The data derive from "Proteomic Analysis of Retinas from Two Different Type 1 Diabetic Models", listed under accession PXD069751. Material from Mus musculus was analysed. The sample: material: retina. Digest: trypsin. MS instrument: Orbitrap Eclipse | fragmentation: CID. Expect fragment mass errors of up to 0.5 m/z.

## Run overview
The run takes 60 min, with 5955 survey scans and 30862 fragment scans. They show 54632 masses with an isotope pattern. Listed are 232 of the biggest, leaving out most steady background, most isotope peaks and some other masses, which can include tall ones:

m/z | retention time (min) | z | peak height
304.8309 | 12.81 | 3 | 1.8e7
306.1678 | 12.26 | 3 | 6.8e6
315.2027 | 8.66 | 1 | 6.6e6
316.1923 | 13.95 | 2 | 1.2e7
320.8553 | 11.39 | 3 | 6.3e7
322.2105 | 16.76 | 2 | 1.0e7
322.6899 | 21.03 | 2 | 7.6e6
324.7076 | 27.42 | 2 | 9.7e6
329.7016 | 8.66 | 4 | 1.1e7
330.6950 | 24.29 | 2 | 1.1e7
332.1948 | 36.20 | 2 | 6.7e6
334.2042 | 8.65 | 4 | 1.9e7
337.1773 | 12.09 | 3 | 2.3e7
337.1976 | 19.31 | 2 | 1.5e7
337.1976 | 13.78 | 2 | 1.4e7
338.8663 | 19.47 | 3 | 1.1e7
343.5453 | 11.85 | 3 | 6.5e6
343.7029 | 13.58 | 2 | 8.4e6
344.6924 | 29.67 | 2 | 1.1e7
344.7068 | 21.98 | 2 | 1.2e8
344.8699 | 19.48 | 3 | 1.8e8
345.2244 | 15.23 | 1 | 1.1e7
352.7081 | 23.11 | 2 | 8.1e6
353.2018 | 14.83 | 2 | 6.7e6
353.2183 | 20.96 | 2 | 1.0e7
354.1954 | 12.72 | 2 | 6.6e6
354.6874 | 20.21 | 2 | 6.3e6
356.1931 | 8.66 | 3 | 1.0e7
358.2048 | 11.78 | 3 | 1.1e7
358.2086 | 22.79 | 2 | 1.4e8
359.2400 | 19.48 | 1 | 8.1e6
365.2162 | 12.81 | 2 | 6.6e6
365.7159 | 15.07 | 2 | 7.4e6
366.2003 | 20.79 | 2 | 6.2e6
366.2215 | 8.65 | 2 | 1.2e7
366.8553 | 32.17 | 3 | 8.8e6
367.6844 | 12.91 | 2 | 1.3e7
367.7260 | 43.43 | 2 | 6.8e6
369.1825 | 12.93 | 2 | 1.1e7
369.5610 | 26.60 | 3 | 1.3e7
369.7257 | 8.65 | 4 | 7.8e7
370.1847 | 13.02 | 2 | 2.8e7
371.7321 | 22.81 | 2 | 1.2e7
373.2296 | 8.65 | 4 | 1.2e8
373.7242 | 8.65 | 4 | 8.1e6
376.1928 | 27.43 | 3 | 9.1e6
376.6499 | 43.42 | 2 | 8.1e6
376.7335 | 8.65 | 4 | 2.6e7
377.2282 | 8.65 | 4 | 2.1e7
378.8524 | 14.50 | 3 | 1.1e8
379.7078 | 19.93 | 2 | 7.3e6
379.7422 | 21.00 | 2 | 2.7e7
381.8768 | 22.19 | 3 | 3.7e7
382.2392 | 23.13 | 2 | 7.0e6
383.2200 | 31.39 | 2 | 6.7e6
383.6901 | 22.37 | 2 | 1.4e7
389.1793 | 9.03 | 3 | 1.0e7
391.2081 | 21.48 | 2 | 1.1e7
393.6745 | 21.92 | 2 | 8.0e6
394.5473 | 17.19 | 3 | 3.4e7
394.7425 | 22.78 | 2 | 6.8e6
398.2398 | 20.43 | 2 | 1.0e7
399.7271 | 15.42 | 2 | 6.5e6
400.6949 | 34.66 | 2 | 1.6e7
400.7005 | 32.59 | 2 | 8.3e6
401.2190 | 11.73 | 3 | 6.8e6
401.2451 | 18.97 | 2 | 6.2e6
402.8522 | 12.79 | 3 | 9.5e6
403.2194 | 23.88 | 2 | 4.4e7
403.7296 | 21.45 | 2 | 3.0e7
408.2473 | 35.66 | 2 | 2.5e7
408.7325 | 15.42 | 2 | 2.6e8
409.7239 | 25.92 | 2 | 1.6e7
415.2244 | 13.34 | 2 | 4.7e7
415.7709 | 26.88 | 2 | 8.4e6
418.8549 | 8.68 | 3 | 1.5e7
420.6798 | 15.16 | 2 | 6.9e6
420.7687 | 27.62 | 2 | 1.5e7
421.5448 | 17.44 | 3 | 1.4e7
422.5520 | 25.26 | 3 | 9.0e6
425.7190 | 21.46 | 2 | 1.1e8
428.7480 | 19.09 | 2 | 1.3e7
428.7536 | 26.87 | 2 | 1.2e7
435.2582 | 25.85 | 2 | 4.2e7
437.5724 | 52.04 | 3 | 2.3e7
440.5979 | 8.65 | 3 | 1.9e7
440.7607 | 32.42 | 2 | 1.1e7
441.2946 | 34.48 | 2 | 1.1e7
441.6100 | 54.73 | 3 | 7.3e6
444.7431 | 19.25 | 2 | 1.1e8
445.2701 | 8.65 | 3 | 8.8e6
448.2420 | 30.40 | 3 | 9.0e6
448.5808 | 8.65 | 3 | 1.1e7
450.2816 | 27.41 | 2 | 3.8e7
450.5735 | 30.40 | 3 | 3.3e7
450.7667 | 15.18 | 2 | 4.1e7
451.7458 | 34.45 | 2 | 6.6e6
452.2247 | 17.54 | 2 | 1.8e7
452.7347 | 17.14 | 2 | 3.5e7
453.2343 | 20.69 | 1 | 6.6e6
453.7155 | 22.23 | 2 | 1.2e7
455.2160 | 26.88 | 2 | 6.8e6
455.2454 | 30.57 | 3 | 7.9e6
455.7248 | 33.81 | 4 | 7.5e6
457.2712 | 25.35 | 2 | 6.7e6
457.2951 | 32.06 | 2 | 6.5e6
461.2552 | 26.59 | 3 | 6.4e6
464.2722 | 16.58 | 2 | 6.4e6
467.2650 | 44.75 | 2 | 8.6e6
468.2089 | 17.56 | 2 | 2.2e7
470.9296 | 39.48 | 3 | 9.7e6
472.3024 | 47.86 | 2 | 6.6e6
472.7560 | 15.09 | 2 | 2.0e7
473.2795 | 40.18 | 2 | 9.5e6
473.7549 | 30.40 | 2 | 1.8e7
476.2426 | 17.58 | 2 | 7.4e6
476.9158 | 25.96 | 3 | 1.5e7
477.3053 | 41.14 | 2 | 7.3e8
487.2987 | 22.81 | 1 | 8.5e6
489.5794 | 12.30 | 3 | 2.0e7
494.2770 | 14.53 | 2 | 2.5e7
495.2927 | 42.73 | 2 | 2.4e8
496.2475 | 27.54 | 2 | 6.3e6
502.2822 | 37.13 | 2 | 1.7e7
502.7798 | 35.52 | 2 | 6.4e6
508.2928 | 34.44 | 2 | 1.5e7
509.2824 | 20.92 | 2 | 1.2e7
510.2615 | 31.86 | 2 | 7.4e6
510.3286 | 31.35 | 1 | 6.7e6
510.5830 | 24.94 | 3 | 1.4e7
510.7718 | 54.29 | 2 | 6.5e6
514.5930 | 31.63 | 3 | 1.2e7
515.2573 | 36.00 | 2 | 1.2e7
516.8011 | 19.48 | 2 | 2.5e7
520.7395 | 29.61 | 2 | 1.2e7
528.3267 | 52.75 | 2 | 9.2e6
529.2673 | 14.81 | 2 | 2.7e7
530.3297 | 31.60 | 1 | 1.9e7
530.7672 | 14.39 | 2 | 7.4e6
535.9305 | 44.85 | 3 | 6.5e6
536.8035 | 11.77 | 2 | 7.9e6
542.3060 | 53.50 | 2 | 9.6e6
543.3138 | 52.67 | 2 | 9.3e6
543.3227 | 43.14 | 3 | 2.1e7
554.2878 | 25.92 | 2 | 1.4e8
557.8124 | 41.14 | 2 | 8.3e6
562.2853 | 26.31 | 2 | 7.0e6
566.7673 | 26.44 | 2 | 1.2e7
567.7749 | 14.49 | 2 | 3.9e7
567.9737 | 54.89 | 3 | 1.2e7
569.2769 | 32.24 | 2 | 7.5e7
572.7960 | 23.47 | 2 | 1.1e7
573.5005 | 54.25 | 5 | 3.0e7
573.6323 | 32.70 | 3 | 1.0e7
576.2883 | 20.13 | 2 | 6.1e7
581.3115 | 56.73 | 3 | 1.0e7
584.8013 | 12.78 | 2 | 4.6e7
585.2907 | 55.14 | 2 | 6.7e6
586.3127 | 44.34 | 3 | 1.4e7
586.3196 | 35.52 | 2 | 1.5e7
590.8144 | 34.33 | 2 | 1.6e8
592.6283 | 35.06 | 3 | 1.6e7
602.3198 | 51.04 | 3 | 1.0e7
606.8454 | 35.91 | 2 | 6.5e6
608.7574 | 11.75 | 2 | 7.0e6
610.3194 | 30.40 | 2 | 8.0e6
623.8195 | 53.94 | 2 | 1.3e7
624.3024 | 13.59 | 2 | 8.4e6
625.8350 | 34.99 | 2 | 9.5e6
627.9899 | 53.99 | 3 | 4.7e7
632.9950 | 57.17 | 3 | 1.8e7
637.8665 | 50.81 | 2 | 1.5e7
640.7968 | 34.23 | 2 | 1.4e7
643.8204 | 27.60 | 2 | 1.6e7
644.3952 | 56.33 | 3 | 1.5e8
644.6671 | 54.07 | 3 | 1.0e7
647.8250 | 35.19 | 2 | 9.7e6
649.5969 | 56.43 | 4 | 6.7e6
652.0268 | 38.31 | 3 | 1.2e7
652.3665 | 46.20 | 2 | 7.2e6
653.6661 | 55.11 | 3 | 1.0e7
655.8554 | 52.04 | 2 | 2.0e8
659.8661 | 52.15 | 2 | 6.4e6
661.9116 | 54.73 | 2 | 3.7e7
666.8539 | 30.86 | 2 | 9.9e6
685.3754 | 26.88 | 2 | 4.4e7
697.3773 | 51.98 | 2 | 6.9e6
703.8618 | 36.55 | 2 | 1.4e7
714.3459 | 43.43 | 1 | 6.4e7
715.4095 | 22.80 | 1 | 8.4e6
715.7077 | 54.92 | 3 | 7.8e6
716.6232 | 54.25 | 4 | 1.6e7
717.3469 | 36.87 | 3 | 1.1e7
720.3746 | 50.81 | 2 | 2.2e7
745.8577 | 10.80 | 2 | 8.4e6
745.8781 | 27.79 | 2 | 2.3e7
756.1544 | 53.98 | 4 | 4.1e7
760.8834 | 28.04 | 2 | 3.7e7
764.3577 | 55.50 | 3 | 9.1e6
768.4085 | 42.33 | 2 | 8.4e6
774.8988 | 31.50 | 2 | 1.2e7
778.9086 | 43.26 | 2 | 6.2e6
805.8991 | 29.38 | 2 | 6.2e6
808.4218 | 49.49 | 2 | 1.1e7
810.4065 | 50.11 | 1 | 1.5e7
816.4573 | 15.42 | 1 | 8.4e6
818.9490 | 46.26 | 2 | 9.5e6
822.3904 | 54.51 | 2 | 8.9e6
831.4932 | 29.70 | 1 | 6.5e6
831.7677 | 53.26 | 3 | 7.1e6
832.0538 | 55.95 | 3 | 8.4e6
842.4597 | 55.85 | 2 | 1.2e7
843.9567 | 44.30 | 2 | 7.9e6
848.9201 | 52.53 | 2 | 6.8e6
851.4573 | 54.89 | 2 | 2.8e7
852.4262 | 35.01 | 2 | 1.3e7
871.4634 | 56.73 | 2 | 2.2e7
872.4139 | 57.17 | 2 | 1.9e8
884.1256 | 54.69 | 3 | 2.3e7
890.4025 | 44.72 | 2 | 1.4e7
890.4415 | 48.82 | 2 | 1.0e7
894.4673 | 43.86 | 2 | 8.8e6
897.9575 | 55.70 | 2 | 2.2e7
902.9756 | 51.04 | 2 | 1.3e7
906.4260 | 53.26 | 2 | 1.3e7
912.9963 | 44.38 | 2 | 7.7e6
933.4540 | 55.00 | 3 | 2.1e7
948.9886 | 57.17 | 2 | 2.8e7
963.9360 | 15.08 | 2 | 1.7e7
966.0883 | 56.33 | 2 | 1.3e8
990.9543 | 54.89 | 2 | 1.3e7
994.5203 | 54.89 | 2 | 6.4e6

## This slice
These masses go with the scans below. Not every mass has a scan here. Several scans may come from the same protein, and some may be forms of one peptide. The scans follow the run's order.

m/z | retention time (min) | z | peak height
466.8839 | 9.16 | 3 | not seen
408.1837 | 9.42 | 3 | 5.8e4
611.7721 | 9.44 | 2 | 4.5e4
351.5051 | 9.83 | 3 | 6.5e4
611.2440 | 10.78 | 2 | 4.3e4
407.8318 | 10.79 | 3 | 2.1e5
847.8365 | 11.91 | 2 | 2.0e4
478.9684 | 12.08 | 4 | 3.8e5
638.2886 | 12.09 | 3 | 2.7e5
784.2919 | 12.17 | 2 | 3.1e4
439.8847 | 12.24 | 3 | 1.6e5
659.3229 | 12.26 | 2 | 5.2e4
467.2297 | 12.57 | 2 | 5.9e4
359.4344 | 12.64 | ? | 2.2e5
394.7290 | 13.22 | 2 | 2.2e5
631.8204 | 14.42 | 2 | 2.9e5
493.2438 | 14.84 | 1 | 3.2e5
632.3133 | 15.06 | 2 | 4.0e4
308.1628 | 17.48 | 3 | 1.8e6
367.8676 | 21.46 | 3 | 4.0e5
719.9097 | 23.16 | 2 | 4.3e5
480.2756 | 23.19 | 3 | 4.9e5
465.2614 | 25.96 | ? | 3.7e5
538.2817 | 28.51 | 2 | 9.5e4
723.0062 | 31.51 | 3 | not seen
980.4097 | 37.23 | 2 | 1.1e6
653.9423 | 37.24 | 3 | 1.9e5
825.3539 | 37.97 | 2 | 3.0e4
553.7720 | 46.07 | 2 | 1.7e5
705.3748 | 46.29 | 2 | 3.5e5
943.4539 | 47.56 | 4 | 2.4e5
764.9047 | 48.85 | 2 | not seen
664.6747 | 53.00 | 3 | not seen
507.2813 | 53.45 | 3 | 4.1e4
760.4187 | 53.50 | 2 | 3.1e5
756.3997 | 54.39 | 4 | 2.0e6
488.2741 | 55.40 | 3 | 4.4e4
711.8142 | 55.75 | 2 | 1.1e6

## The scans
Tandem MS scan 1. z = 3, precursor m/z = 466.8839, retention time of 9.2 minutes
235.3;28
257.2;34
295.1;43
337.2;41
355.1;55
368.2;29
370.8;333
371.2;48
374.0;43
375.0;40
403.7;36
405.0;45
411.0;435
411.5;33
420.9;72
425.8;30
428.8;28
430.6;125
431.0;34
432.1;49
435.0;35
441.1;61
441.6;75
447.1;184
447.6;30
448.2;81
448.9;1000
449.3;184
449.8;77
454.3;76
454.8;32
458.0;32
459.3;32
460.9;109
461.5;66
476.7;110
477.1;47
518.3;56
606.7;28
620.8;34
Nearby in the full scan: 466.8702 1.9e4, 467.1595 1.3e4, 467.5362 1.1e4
Best candidate: GTGTHSPGDAAGSQR (confidence 90%)
Protein: Cytochrome c oxidase subunit 4 isoform 2, mitochondrial (Cox4i2, Q91W29)
Ions assigned: {"447.1": "y4", "518.3": "y5", "454.3": "b5", "476.7": "b11++", "460.9": "parent-H2O+++"}

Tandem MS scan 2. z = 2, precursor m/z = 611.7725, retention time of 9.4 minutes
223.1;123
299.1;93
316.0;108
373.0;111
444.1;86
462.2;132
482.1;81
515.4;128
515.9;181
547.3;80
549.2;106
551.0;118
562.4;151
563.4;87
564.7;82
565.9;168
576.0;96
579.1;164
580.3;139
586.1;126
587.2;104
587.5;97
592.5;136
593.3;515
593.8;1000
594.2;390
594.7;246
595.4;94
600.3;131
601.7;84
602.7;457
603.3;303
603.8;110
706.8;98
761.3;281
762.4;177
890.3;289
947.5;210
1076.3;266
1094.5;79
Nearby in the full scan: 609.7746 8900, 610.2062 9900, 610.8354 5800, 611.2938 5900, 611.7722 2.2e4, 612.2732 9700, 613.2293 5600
Best candidate: RGEMTGEEGEK (confidence 90%)
Protein: Sodium/potassium/calcium exchanger 1 (Slc24a1, Q91WD8)
Ions assigned: {"462.2": "y4", "761.3": "b7", "890.3": "b8", "947.5": "b9", "1076.3": "b10", "602.7": "parent-H2O++", "762.4": "b7 M+1"}

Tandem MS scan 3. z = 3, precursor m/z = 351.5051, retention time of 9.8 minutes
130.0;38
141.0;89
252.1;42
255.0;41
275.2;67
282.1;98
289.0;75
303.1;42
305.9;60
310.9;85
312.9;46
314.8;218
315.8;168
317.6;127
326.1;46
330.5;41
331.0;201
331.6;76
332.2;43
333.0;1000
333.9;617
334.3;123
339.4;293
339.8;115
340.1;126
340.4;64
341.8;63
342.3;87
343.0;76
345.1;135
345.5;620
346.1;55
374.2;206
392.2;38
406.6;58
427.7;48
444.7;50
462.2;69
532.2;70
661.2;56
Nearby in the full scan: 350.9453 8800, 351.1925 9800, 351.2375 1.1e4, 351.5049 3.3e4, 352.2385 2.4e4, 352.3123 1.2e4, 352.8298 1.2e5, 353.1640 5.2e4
Best candidate: EHPDAEVQK (confidence 90%)
Protein: Thiopurine S-methyltransferase (Tpmt, O55060)
Ions assigned: {"275.2": "y2", "374.2": "y3", "252.1": "y4++", "345.1": "y6++", "462.2": "y8++", "340.1": "b6++"}

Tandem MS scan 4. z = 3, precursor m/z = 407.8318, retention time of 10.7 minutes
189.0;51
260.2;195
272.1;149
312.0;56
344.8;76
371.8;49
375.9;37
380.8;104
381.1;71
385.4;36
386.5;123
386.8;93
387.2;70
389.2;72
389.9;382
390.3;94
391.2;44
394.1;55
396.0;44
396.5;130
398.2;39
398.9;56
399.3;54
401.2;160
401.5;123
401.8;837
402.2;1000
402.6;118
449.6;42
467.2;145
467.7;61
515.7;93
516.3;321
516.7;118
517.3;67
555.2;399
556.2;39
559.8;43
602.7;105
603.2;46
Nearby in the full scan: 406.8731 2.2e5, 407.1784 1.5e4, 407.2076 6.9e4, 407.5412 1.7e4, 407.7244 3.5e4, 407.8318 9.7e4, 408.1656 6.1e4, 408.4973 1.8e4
Best candidate: QC[+57.0215]MQDM[+15.9949]HQK (confidence 90%)
Protein: Phosducin (Pdc, Q9QW08)
Ions assigned: {"467.2": "y7++", "272.1": "b2-NH3"}

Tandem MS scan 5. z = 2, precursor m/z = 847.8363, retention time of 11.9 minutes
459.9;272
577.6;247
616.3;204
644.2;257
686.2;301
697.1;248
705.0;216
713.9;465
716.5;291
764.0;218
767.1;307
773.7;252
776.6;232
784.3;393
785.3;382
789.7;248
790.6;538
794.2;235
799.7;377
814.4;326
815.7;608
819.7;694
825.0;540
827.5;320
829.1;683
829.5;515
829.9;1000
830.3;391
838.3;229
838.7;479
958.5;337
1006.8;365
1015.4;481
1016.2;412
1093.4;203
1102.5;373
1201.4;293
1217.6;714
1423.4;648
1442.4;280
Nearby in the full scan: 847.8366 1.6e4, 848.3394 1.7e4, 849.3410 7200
Best candidate: SGCTEDSGGGQGSGGGEPR (confidence 90%)
Protein: IMP dehydrogenase (Impdh1, F6XXH9)
Ions assigned: {"716.5": "y8", "958.5": "y11", "1015.4": "y12", "1102.5": "y13", "1217.6": "y14", "794.2": "b9", "1423.4": "b17", "838.7": "parent-H2O++"}

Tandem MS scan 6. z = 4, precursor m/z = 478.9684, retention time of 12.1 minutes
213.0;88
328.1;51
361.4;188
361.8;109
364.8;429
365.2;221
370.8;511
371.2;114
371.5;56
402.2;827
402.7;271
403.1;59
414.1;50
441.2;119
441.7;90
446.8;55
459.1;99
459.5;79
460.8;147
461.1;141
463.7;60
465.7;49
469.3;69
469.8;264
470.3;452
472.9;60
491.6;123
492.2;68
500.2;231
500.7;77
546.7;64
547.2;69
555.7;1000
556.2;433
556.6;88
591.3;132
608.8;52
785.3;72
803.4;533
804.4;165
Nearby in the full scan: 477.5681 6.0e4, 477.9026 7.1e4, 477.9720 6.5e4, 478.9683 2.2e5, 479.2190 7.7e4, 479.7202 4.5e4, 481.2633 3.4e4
Best candidate: DKHEGQGETQPDDTEVK (confidence 90%)
Protein: Sodium/potassium/calcium exchanger 1 (Slc24a1, Q91WD8)
Ions assigned: {"591.3": "y5", "803.4": "y7", "402.2": "y7++", "441.2": "b8++", "491.6": "b9++", "555.7": "b10++", "370.8": "b10+++", "785.3": "y7-H2O", "546.7": "b10-H2O++", "804.4": "y7 M+1"}

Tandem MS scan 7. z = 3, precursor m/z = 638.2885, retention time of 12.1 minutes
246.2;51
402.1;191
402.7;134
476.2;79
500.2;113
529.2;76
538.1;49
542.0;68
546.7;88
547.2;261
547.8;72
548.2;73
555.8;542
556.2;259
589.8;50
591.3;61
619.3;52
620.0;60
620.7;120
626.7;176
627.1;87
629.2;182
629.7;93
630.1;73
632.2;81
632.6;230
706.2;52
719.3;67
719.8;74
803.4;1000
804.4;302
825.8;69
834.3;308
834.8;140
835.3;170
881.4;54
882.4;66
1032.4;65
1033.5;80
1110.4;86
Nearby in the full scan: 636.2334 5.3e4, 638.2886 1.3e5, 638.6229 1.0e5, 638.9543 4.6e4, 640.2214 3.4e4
Same neutral mass as scan 6, in a different charge state and at about the same time. Recurring here: that scan's b10++, y5, y7 and y7++.
Best candidate: DKHEGQGETQPDDTEVK (confidence 90%)
Protein: Sodium/potassium/calcium exchanger 1 (Slc24a1, Q91WD8)
Ions assigned: {"246.2": "y2", "476.2": "y4", "591.3": "y5", "706.2": "y6", "803.4": "y7", "402.1": "y7++", "1032.4": "y9", "881.4": "b8", "1110.4": "b10", "555.8": "b10++", "719.3": "b13++", "834.3": "b15++", "546.7": "b10-H2O++", "632.6": "parent-H2O+++", "804.4": "y7 M+1"}

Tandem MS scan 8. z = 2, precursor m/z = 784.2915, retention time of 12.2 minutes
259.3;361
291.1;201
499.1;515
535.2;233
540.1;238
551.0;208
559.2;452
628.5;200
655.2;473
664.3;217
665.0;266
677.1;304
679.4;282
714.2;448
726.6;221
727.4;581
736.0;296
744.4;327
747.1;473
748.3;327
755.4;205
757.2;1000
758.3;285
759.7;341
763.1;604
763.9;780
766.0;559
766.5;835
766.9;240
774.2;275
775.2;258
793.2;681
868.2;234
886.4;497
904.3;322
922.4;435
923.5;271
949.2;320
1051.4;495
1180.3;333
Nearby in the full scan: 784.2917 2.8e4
Best candidate: EEEEEEEEEDGSK (confidence 99%)
Protein: Activity-dependent neuroprotector homeobox protein (Adnp, Q9Z103)
Ions assigned: {"291.1": "y3", "535.2": "y5", "664.3": "y6", "793.2": "y7", "922.4": "y8", "1051.4": "y9", "1180.3": "y10", "655.2": "y11++", "259.3": "b2", "904.3": "b7", "499.1": "b4-H2O", "757.2": "b6-H2O", "758.3": "b6-H2O M+1", "923.5": "y8 M+1"}

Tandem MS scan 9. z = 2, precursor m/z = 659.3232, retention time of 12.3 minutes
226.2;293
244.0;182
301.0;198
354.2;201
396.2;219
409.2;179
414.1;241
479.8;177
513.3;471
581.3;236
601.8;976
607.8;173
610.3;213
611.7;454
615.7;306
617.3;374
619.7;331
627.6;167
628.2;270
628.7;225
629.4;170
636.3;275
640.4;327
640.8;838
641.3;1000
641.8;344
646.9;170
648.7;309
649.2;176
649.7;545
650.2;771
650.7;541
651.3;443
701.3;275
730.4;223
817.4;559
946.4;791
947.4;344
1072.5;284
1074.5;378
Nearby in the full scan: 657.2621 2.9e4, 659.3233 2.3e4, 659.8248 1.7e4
Best candidate: DKQESLNQEAR (confidence 99%)
Protein: Sodium/potassium/calcium exchanger 1 (Slc24a1, Q91WD8)
Ions assigned: {"617.3": "y5", "730.4": "y6", "817.4": "y7", "409.2": "y7++", "946.4": "y8", "1074.5": "y9", "601.8": "y10++", "244.0": "b2", "701.3": "b6", "1072.5": "b9", "226.2": "b2-H2O", "354.2": "b3-H2O", "650.2": "parent-H2O++", "947.4": "y8 M+1"}

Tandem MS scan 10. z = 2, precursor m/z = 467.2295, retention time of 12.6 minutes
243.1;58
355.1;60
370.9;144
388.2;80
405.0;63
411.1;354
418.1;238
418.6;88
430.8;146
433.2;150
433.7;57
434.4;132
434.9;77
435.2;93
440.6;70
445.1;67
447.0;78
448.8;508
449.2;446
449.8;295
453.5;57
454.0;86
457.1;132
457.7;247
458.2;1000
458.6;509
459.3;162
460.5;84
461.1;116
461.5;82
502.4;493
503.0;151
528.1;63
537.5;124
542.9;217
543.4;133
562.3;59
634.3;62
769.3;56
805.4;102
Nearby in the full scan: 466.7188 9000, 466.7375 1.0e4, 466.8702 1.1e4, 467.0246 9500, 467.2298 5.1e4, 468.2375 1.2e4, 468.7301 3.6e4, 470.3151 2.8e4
Best candidate: EELETANK (confidence 90%)
Protein: DNA topoisomerase 2-beta (Top2b, Q64511)
Ions assigned: {"433.2": "y4", "562.3": "y5", "243.1": "y2-H2O", "769.3": "b7-H2O", "458.2": "parent-H2O++"}

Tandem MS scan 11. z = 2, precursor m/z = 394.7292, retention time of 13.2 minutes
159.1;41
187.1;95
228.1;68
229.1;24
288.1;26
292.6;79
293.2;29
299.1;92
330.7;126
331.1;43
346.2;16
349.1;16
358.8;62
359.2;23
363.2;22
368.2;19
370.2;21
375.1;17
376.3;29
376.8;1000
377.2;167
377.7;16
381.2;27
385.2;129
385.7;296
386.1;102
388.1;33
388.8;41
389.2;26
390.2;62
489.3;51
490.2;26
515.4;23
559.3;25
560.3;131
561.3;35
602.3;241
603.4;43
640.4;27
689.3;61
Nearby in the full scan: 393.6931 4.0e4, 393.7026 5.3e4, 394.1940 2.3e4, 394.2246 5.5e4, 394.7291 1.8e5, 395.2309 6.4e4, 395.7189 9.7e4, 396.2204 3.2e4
Best candidate: QVATIEK (confidence 70%) / VSSGTPIK (confidence 15%)
Another sequence also explains some of the peaks.
Protein: Serine/threonine-protein kinase TAO3 (Taok3, Q8BYC6), if the peptide is right
Ions assigned, taking the likeliest candidate: {"330.7": "y6++", "228.1": "b2", "299.1": "b3", "385.7": "parent-H2O++"}

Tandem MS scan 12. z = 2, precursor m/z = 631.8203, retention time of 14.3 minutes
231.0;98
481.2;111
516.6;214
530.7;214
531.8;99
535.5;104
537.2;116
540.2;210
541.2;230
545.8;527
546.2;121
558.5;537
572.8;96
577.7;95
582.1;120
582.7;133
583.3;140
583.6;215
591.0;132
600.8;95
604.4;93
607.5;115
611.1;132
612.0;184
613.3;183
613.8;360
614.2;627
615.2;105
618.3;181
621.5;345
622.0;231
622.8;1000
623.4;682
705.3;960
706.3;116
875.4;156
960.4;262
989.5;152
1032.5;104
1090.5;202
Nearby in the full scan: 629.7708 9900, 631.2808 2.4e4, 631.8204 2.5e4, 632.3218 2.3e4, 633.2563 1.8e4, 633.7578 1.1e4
Best candidate: TATNGISSNGVNK (confidence 90%)
Protein: Very long chain fatty acid elongase 4 (Elovl4, Q9EQC4)
Ions assigned: {"618.3": "y6", "705.3": "y7", "875.4": "y9", "989.5": "y10", "1090.5": "y11", "545.8": "y11++", "558.5": "b6", "540.2": "b6-H2O", "541.2": "b6-NH3", "622.8": "parent-H2O++", "706.3": "y7 M+1"}

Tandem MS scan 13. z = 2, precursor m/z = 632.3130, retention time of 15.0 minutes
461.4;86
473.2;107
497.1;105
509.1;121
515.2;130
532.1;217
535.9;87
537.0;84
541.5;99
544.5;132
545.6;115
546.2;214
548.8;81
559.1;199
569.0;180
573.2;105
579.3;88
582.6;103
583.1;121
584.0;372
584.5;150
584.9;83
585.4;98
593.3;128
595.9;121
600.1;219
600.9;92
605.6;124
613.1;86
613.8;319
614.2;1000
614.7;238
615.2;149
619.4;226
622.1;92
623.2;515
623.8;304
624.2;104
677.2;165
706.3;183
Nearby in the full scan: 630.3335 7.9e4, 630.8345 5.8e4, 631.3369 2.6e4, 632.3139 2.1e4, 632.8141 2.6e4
Best candidate: TATNGISSN[+0.9840]GVNK (confidence 25%) / TATNGISSNGVN[+0.9840]K (confidence 10%)
These differ only in where the modification sits.
Protein: Very long chain fatty acid elongase 4 (Elovl4, Q9EQC4), if the peptide is right
Ions assigned, taking the likeliest candidate: {"532.1": "y5", "619.4": "y6", "706.3": "y7", "623.2": "parent-H2O++"}

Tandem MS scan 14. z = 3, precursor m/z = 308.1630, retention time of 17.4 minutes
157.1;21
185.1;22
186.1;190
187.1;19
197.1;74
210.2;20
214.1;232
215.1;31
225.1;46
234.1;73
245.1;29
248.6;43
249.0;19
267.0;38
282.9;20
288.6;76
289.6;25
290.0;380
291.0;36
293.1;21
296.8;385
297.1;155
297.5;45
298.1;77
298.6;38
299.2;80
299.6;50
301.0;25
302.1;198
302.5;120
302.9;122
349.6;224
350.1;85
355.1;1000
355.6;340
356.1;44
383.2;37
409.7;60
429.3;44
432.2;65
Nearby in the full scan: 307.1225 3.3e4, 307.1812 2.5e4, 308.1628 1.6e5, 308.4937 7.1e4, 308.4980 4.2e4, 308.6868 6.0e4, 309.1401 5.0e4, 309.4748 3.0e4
Best candidate: VNGGYSGLR (confidence 95%)
Protein: Mannosyl-oligosaccharide 1,2-alpha-mannosidase IA (Man1a1, P45700)
Ions assigned: {"432.2": "y4", "355.1": "y7++", "214.1": "b2", "290.0": "b6++", "186.1": "a2", "302.1": "parent-H2O+++"}

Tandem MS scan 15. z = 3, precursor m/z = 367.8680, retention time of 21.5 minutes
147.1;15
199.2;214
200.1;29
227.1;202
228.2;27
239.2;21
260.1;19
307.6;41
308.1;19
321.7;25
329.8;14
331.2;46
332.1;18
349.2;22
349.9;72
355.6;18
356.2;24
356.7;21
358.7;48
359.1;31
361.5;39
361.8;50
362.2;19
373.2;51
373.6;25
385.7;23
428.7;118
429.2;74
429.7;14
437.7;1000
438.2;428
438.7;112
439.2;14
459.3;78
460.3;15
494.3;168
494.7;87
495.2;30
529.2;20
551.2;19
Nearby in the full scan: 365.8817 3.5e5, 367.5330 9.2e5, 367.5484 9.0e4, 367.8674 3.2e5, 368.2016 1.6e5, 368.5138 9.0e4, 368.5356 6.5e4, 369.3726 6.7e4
Best candidate: SPTSSLPTGVR (confidence 80%) / LLEAQSHFR picked at isotope +1 (confidence 10%)
Another sequence also explains some of the peaks.
Protein: Transmembrane and ubiquitin-like domain containing 1 (Tmub1, A0A571BDL1), if the peptide is right
Ions assigned, taking the likeliest candidate: {"331.2": "y3", "529.2": "y5", "459.3": "y9++", "373.2": "b4"}

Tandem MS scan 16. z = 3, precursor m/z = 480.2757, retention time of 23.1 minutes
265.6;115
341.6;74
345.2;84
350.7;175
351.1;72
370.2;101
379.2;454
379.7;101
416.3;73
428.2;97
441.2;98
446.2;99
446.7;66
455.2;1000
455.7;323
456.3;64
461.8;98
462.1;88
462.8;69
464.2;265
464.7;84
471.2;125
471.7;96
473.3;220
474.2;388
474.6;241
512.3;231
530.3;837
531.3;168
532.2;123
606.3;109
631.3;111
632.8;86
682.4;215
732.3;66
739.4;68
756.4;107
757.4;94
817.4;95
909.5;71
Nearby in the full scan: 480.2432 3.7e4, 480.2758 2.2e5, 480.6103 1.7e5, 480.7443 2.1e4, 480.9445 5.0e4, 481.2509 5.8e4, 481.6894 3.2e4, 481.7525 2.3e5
Best candidate: QVRAADPDLKGLR (confidence 95%)
Protein: Isoform 2 of Coiled-coil domain-containing protein 162 (Ccdc162, Q0VG85-2)
Ions assigned: {"345.2": "y3", "473.3": "y4", "351.1": "y6++", "606.3": "y11++", "455.2": "b4", "632.8": "b12++", "474.2": "parent-H2O+++"}

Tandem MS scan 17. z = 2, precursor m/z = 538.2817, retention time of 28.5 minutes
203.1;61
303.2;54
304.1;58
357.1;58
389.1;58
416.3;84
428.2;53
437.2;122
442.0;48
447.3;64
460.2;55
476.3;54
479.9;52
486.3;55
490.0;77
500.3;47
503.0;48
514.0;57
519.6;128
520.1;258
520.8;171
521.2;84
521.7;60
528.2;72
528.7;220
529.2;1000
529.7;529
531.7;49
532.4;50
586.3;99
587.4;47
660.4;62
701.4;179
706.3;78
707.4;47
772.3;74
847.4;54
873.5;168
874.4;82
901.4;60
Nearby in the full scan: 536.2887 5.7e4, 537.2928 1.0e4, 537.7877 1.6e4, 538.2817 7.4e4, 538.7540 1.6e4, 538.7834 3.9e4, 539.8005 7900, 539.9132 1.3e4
Best candidate: TLC[+57.0215]TSPLQR (confidence 75%)
Protein: cDNA sequence BC034090 (BC034090, A0A087WP46), if the peptide is right
Ions assigned: {"303.2": "y2", "416.3": "y3", "701.4": "y6", "476.3": "b4", "660.4": "b6", "901.4": "b8", "357.1": "b3-H2O", "873.5": "a8", "529.2": "parent-H2O++"}

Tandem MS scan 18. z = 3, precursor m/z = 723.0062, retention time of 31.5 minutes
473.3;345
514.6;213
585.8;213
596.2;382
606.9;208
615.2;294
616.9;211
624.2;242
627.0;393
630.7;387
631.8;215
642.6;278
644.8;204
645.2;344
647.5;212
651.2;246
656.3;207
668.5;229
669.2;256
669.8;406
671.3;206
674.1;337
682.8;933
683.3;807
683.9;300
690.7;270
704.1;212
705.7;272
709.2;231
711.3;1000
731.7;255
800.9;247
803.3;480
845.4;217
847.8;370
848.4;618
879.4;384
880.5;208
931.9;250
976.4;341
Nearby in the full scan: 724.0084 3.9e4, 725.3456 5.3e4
Best candidate: YGPQYGHPPPPPPPPDYGPH (confidence 85%)
Protein: Heterogeneous nuclear ribonucleoprotein L (Hnrnpl, Q8R081)
Ions assigned: {"473.3": "y4", "879.4": "y8", "976.4": "y9", "585.8": "y11++", "682.8": "y13++", "803.3": "b7", "596.2": "b11++", "645.2": "b12++", "848.4": "b16++", "880.5": "y8 M+1"}

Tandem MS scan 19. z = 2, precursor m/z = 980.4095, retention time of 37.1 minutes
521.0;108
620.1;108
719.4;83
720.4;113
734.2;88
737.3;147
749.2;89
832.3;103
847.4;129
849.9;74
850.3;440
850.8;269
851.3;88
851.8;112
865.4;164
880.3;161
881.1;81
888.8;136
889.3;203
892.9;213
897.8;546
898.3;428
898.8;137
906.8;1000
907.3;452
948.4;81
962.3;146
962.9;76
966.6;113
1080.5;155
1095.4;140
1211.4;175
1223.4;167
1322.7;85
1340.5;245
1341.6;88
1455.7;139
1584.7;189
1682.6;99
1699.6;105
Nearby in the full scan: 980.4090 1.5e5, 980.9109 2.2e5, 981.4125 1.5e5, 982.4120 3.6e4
Best candidate: EIHDLEQTNMEDEDIE (confidence 99%)
Protein: Phosducin (Pdc, Q9QW08)
Ions assigned: {"620.1": "y5", "749.2": "y6", "880.3": "y7", "1095.4": "y9", "1223.4": "y10", "737.3": "b6", "865.4": "b7", "966.6": "b8", "1080.5": "b9", "1211.4": "b10", "1340.5": "b11", "1455.7": "b12", "1584.7": "b13", "1699.6": "b14", "719.4": "b6-H2O", "847.4": "b7-H2O", "948.4": "b8-H2O", "1682.6": "b14-NH3", "897.8": "b15-H2O++", "850.3": "b14++ or y14-H2O++", "906.8": "b15++ or y15-H2O++", "1341.6": "b11 M+1"}

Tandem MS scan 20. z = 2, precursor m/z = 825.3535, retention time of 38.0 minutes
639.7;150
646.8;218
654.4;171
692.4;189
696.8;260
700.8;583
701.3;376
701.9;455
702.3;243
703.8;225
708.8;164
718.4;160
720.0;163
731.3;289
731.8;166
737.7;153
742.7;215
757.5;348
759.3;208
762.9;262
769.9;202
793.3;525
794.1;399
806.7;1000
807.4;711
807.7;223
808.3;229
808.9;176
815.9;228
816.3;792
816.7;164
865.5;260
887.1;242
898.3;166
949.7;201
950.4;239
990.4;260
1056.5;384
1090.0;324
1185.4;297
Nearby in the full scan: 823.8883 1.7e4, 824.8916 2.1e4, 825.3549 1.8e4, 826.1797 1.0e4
Best candidate: TSFEEGTGECEVFSK (confidence 80%)
Protein: Heat shock 70 kDa protein 4L (Hspa4l, P48722), if the peptide is right
Ions assigned: {"898.3": "y8", "1056.5": "y10", "1185.4": "y11", "731.3": "y13++", "816.3": "parent-H2O++"}

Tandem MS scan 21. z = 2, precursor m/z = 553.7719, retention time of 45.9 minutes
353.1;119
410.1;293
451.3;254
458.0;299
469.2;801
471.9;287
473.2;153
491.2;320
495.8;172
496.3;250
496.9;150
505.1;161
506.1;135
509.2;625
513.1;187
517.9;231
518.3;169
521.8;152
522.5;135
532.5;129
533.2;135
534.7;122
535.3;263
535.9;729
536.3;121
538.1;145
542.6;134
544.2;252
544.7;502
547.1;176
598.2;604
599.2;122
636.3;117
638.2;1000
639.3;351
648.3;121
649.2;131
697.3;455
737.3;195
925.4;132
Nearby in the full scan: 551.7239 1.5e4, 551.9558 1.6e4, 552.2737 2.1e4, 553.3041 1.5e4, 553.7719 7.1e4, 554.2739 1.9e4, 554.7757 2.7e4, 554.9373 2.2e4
Best candidate: GNPTVEVDLY (confidence 99%)
Protein: Alpha-enolase (Eno1, P17182) (or a close relative)
Ions assigned: {"410.1": "y3", "509.2": "y4", "638.2": "y5", "737.3": "y6", "469.2": "b5", "598.2": "b6", "697.3": "b7", "925.4": "b9", "491.2": "y4-H2O", "353.1": "b4-NH3", "451.3": "b5-H2O", "544.7": "parent-H2O++", "599.2": "b6 M+1", "639.3": "y5 M+1"}

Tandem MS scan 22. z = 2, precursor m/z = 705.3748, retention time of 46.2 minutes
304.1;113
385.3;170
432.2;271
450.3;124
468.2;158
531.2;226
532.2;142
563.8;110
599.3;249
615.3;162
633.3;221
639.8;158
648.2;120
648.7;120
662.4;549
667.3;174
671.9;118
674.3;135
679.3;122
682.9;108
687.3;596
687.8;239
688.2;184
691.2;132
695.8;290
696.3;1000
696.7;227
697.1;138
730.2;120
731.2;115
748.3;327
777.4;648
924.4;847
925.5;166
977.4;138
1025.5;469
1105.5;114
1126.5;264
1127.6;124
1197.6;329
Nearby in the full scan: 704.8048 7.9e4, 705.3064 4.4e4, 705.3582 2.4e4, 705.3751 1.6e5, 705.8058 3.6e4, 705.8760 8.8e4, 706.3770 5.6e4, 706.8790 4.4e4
Best candidate: VLATTFDPYLGGR (confidence 99%)
Protein: Heat shock 70 kDa protein 4L (Hspa4l, P48722)
Ions assigned: {"662.4": "y6", "777.4": "y7", "924.4": "y8", "1025.5": "y9", "1126.5": "y10", "563.8": "y10++", "1197.6": "y11", "599.3": "y11++", "385.3": "b4", "633.3": "b6", "748.3": "b7", "468.2": "b5-H2O", "615.3": "b6-H2O", "696.3": "parent-H2O++", "925.5": "y8 M+1", "1127.6": "y10 M+1"}

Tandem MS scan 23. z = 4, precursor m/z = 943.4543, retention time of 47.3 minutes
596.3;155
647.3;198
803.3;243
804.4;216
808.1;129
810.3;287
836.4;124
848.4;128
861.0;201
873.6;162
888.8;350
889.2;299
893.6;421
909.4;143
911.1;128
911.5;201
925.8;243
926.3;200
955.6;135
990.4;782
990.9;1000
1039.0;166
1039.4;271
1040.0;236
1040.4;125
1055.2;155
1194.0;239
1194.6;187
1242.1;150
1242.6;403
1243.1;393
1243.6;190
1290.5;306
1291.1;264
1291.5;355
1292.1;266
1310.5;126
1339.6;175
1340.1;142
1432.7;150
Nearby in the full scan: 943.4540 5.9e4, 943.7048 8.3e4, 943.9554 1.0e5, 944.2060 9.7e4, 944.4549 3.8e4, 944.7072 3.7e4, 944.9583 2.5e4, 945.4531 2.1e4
Best candidate: YGPQYGHPPPPPPPPDYGPHADSPVLMVYGLDQSK (confidence 90%)
Protein: Heterogeneous nuclear ribonucleoprotein L (Hnrnpl, Q8R081)
Ions assigned: {"647.3": "y6", "810.3": "y7", "909.4": "y8", "1039.4": "y19++", "1194.0": "y22++", "1242.6": "y23++", "1290.5": "y24++", "861.0": "y24+++", "1339.6": "y25++", "925.8": "y26+++", "990.4": "y28+++", "803.3": "b7", "596.3": "b11++", "873.6": "b25+++"}

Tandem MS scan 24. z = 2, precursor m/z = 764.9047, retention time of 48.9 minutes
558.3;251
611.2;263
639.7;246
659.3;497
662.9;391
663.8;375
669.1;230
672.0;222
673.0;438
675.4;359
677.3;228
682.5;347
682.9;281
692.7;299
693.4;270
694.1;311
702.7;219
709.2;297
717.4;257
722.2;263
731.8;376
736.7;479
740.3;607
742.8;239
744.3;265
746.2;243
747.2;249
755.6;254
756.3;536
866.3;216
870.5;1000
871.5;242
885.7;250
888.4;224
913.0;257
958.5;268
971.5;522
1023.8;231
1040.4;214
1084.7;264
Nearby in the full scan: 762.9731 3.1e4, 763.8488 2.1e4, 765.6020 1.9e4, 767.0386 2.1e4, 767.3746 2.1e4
Best candidate: AMLELTPEEVIQR (confidence 99%)
Protein: Retinal guanylyl cyclase 1 (Gucy2e, P52785)
Ions assigned: {"870.5": "y7", "971.5": "y8", "1084.7": "y9", "558.3": "b5", "659.3": "b6", "871.5": "y7 M+1"}

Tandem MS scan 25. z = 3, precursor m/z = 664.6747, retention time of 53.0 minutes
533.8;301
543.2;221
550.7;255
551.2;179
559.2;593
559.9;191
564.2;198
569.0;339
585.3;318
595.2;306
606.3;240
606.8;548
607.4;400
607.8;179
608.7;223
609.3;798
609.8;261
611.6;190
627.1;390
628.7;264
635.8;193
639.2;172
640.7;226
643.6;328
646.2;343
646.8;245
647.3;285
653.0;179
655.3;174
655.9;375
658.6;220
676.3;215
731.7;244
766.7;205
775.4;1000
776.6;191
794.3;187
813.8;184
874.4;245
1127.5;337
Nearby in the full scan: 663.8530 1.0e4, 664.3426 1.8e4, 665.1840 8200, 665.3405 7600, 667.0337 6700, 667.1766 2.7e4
Best candidate: unknown

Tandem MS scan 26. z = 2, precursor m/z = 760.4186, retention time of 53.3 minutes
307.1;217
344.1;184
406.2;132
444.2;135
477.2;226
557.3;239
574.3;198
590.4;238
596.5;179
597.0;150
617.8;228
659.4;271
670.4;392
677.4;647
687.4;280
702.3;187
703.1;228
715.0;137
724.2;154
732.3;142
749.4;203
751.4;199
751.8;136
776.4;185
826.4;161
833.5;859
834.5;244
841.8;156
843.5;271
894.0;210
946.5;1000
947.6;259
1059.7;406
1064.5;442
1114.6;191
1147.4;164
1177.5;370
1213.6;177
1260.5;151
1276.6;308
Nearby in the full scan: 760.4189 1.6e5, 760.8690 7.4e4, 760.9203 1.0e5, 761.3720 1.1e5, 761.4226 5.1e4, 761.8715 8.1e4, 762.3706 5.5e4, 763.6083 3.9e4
Best candidate: FGANAILGVSLAVC[+57.0215]K (confidence 99%)
Protein: Alpha-enolase (Eno1, P17182) (or a close relative)
Ions assigned: {"307.1": "y2", "406.2": "y3", "477.2": "y4", "590.4": "y5", "677.4": "y6", "776.4": "y7", "833.5": "y8", "946.5": "y9", "1059.7": "y10", "574.3": "b6", "687.4": "b7", "843.5": "b9", "1114.6": "b12", "1213.6": "b13", "444.2": "b5-NH3", "557.3": "b6-NH3", "670.4": "b7-NH3", "826.4": "b9-NH3", "659.4": "y6-H2O or a7", "751.4": "parent-H2O++", "834.5": "y8 M+1", "947.6": "y9 M+1"}

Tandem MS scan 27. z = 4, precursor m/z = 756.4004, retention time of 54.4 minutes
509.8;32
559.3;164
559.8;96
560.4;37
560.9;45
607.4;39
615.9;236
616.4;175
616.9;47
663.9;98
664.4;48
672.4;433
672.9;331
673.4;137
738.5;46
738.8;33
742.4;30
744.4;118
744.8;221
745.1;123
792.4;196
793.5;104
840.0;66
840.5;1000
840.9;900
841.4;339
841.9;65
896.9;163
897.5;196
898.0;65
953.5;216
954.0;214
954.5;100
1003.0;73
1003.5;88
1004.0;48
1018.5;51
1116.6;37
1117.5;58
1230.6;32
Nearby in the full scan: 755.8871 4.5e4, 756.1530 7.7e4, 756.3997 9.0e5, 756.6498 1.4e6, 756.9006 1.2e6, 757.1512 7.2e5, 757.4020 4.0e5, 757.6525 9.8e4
Best candidate: HIADLAGNPEVILPVPAFN[+0.9840]VINGGSHAGNK (confidence 55%) / HIADLAGNPEVILPVPAFNVIN[+0.9840]GGSHAGNK (confidence 25%) / HIADLAGNPEVILPVPAFNVINGGSHAGN[+0.9840]K (confidence 5%)
These differ only in where the modification sits.
Protein: Alpha-enolase (Eno1, P17182)
Ions assigned, taking the likeliest candidate: {"841.4": "y9", "954.5": "y10", "742.4": "y15++", "840.5": "y17++", "897.5": "y18++", "953.5": "y19++", "1003.5": "y20++", "1116.6": "y22++", "744.8": "y22+++", "792.4": "b8", "1018.5": "b10", "509.8": "b10++", "1117.5": "b11", "559.3": "b11++", "1230.6": "b12", "615.9": "b12++", "672.4": "b13++", "793.5": "b8 M+1"}

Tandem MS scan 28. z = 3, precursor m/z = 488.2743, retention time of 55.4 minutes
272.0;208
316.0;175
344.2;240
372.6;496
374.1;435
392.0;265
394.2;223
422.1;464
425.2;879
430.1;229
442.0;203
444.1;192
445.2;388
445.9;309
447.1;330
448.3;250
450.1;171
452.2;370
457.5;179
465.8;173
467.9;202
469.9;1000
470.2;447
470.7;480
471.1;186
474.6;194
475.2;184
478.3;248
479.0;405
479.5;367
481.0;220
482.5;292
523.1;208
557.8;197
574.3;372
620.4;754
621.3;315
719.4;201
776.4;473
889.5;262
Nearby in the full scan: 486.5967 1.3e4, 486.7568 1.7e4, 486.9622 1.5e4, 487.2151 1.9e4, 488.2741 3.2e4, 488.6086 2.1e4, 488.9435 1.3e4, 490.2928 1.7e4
Relative to scan 26, the neutral mass is about 57.02 Da lighter. The peaks in common include scan 26's b6. Moved by the same mass: scan 26's y6 to 620.4, y7 to 719.4, y8 to 776.4, y9 to 889.5.
Best candidate: FGANAILGVSLAVCK (confidence 90%)
Protein: Alpha-enolase (Eno1, P17182) (or a close relative)
Ions assigned: {"620.4": "y6", "719.4": "y7", "776.4": "y8", "889.5": "y9", "445.2": "y9++", "574.3": "b6", "344.2": "b7++", "372.6": "b8++", "422.1": "b9++", "465.8": "b10++", "557.8": "b12++", "482.5": "parent-H2O+++", "621.3": "y6 M+1"}

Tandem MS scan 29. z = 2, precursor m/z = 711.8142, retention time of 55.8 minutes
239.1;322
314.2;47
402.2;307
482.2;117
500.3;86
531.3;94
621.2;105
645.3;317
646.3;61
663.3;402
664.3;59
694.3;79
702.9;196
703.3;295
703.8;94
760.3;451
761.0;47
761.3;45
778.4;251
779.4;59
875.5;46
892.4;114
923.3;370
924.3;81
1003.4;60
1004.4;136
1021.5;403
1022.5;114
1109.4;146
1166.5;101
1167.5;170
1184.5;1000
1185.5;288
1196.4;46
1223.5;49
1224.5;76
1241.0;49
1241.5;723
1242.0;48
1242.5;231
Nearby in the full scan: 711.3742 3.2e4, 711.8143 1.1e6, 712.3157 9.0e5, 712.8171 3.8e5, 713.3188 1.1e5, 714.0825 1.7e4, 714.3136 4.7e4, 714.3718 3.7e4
Best candidate: LISWYDNEYGY (confidence 99%)
Protein: Glyceraldehyde-3-phosphate dehydrogenase (Gapdh, P16858)
Ions assigned: {"239.1": "y2", "402.2": "y3", "531.3": "y4", "645.3": "y5", "760.3": "y6", "923.3": "y7", "1109.4": "y8", "1196.4": "y9", "314.2": "b3", "500.3": "b4", "663.3": "b5", "778.4": "b6", "892.4": "b7", "1021.5": "b8", "1184.5": "b9", "1241.5": "b10", "482.2": "b4-H2O", "875.5": "b7-NH3", "1003.4": "b8-H2O", "1004.4": "b8-NH3", "1166.5": "b9-H2O", "1167.5": "b9-NH3", "1223.5": "b10-H2O", "1224.5": "b10-NH3", "702.9": "parent-H2O++", "646.3": "y5 M+1", "664.3": "b5 M+1", "779.4": "b6 M+1", "924.3": "y7 M+1", "1022.5": "b8 M+1", "1185.5": "b9 M+1"}

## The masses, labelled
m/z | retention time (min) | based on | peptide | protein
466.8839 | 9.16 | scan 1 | GTGTHSPGDAAGSQR | Cox4i2
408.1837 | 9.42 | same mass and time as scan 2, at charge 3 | RGEMTGEEGEK | Slc24a1
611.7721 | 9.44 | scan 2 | RGEMTGEEGEK | Slc24a1
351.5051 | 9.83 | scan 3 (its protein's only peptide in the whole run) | EHPDAEVQK | Tpmt (rests on one peptide)
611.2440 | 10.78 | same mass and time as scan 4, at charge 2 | QC[+57.0215]MQDM[+15.9949]HQK | Pdc
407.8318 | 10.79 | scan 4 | QC[+57.0215]MQDM[+15.9949]HQK | Pdc
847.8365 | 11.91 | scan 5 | SGCTEDSGGGQGSGGGEPR | Impdh1
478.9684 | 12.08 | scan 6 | DKHEGQGETQPDDTEVK | Slc24a1
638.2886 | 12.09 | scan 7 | DKHEGQGETQPDDTEVK | Slc24a1
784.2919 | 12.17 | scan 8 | EEEEEEEEEDGSK | Adnp
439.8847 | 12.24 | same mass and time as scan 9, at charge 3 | DKQESLNQEAR | Slc24a1
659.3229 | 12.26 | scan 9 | DKQESLNQEAR | Slc24a1
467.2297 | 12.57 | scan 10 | EELETANK | Top2b
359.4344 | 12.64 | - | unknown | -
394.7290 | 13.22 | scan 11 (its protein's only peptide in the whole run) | QVATIEK (uncertain) | Taok3, if the peptide is right (rests on one peptide)
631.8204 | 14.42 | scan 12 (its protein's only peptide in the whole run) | TATNGISSNGVNK | Elovl4 (rests on one peptide)
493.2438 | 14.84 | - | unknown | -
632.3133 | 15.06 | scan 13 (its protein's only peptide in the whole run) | TATNGISSN[+0.9840]GVNK (only a guess) | Elovl4, if the peptide is right (rests on one peptide)
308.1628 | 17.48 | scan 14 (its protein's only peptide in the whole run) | VNGGYSGLR | Man1a1 (rests on one peptide)
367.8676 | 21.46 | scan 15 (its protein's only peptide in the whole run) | SPTSSLPTGVR (uncertain) | Tmub1, if the peptide is right (rests on one peptide)
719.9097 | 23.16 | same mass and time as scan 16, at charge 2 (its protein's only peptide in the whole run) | QVRAADPDLKGLR | Ccdc162 (rests on one peptide)
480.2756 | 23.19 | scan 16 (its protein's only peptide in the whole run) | QVRAADPDLKGLR | Ccdc162 (rests on one peptide)
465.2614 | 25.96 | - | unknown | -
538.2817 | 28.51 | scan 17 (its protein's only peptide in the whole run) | TLC[+57.0215]TSPLQR (uncertain) | cDNA sequence BC034090 (A0A087WP46), if the peptide is right (rests on one peptide)
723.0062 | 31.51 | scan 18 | YGPQYGHPPPPPPPPDYGPH | Hnrnpl
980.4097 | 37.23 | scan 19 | EIHDLEQTNMEDEDIE | Pdc
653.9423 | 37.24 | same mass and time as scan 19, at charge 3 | EIHDLEQTNMEDEDIE | Pdc
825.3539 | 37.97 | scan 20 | TSFEEGTGECEVFSK (uncertain) | Hspa4l, if the peptide is right
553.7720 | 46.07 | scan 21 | GNPTVEVDLY | Eno1 (or a close relative)
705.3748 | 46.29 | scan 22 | VLATTFDPYLGGR | Hspa4l
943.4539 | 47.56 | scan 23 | YGPQYGHPPPPPPPPDYGPHADSPVLMVYGLDQSK | Hnrnpl
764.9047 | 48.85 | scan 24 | AMLELTPEEVIQR | Gucy2e
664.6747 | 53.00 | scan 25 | unknown | -
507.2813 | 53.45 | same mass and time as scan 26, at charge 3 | FGANAILGVSLAVC[+57.0215]K | Eno1 (or a close relative)
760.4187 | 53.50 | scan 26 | FGANAILGVSLAVC[+57.0215]K | Eno1 (or a close relative)
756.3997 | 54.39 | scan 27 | HIADLAGNPEVILPVPAFN[+0.9840]VINGGSHAGNK (site uncertain) | Eno1
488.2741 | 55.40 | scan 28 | FGANAILGVSLAVCK | Eno1 (or a close relative)
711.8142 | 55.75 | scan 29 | LISWYDNEYGY | Gapdh

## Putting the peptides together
- Scans 2, 6, 7 and 9: 3 peptides of Sodium/potassium/calcium exchanger 1 (Slc24a1, Q91WD8). These scans cover residues 657-667, 719-729 and 850-866 of its 1130 residues.
- Scans 4 and 19: 2 peptides of Phosducin (Pdc, Q9QW08). These scans cover residues 94-102 and 229-244 of its 244 residues.
- Scans 18 and 23: 2 peptides of Heterogeneous nuclear ribonucleoprotein L (Hnrnpl, Q8R081). These scans cover residues 356-390 of its 586 residues.
- Scans 21, 26, 27 and 28: 3 peptides of Alpha-enolase (Eno1, P17182). These scans cover residues 16-25, 106-120 and 133-162 of its 434 residues. 2 of the peptides could also come from a close relative.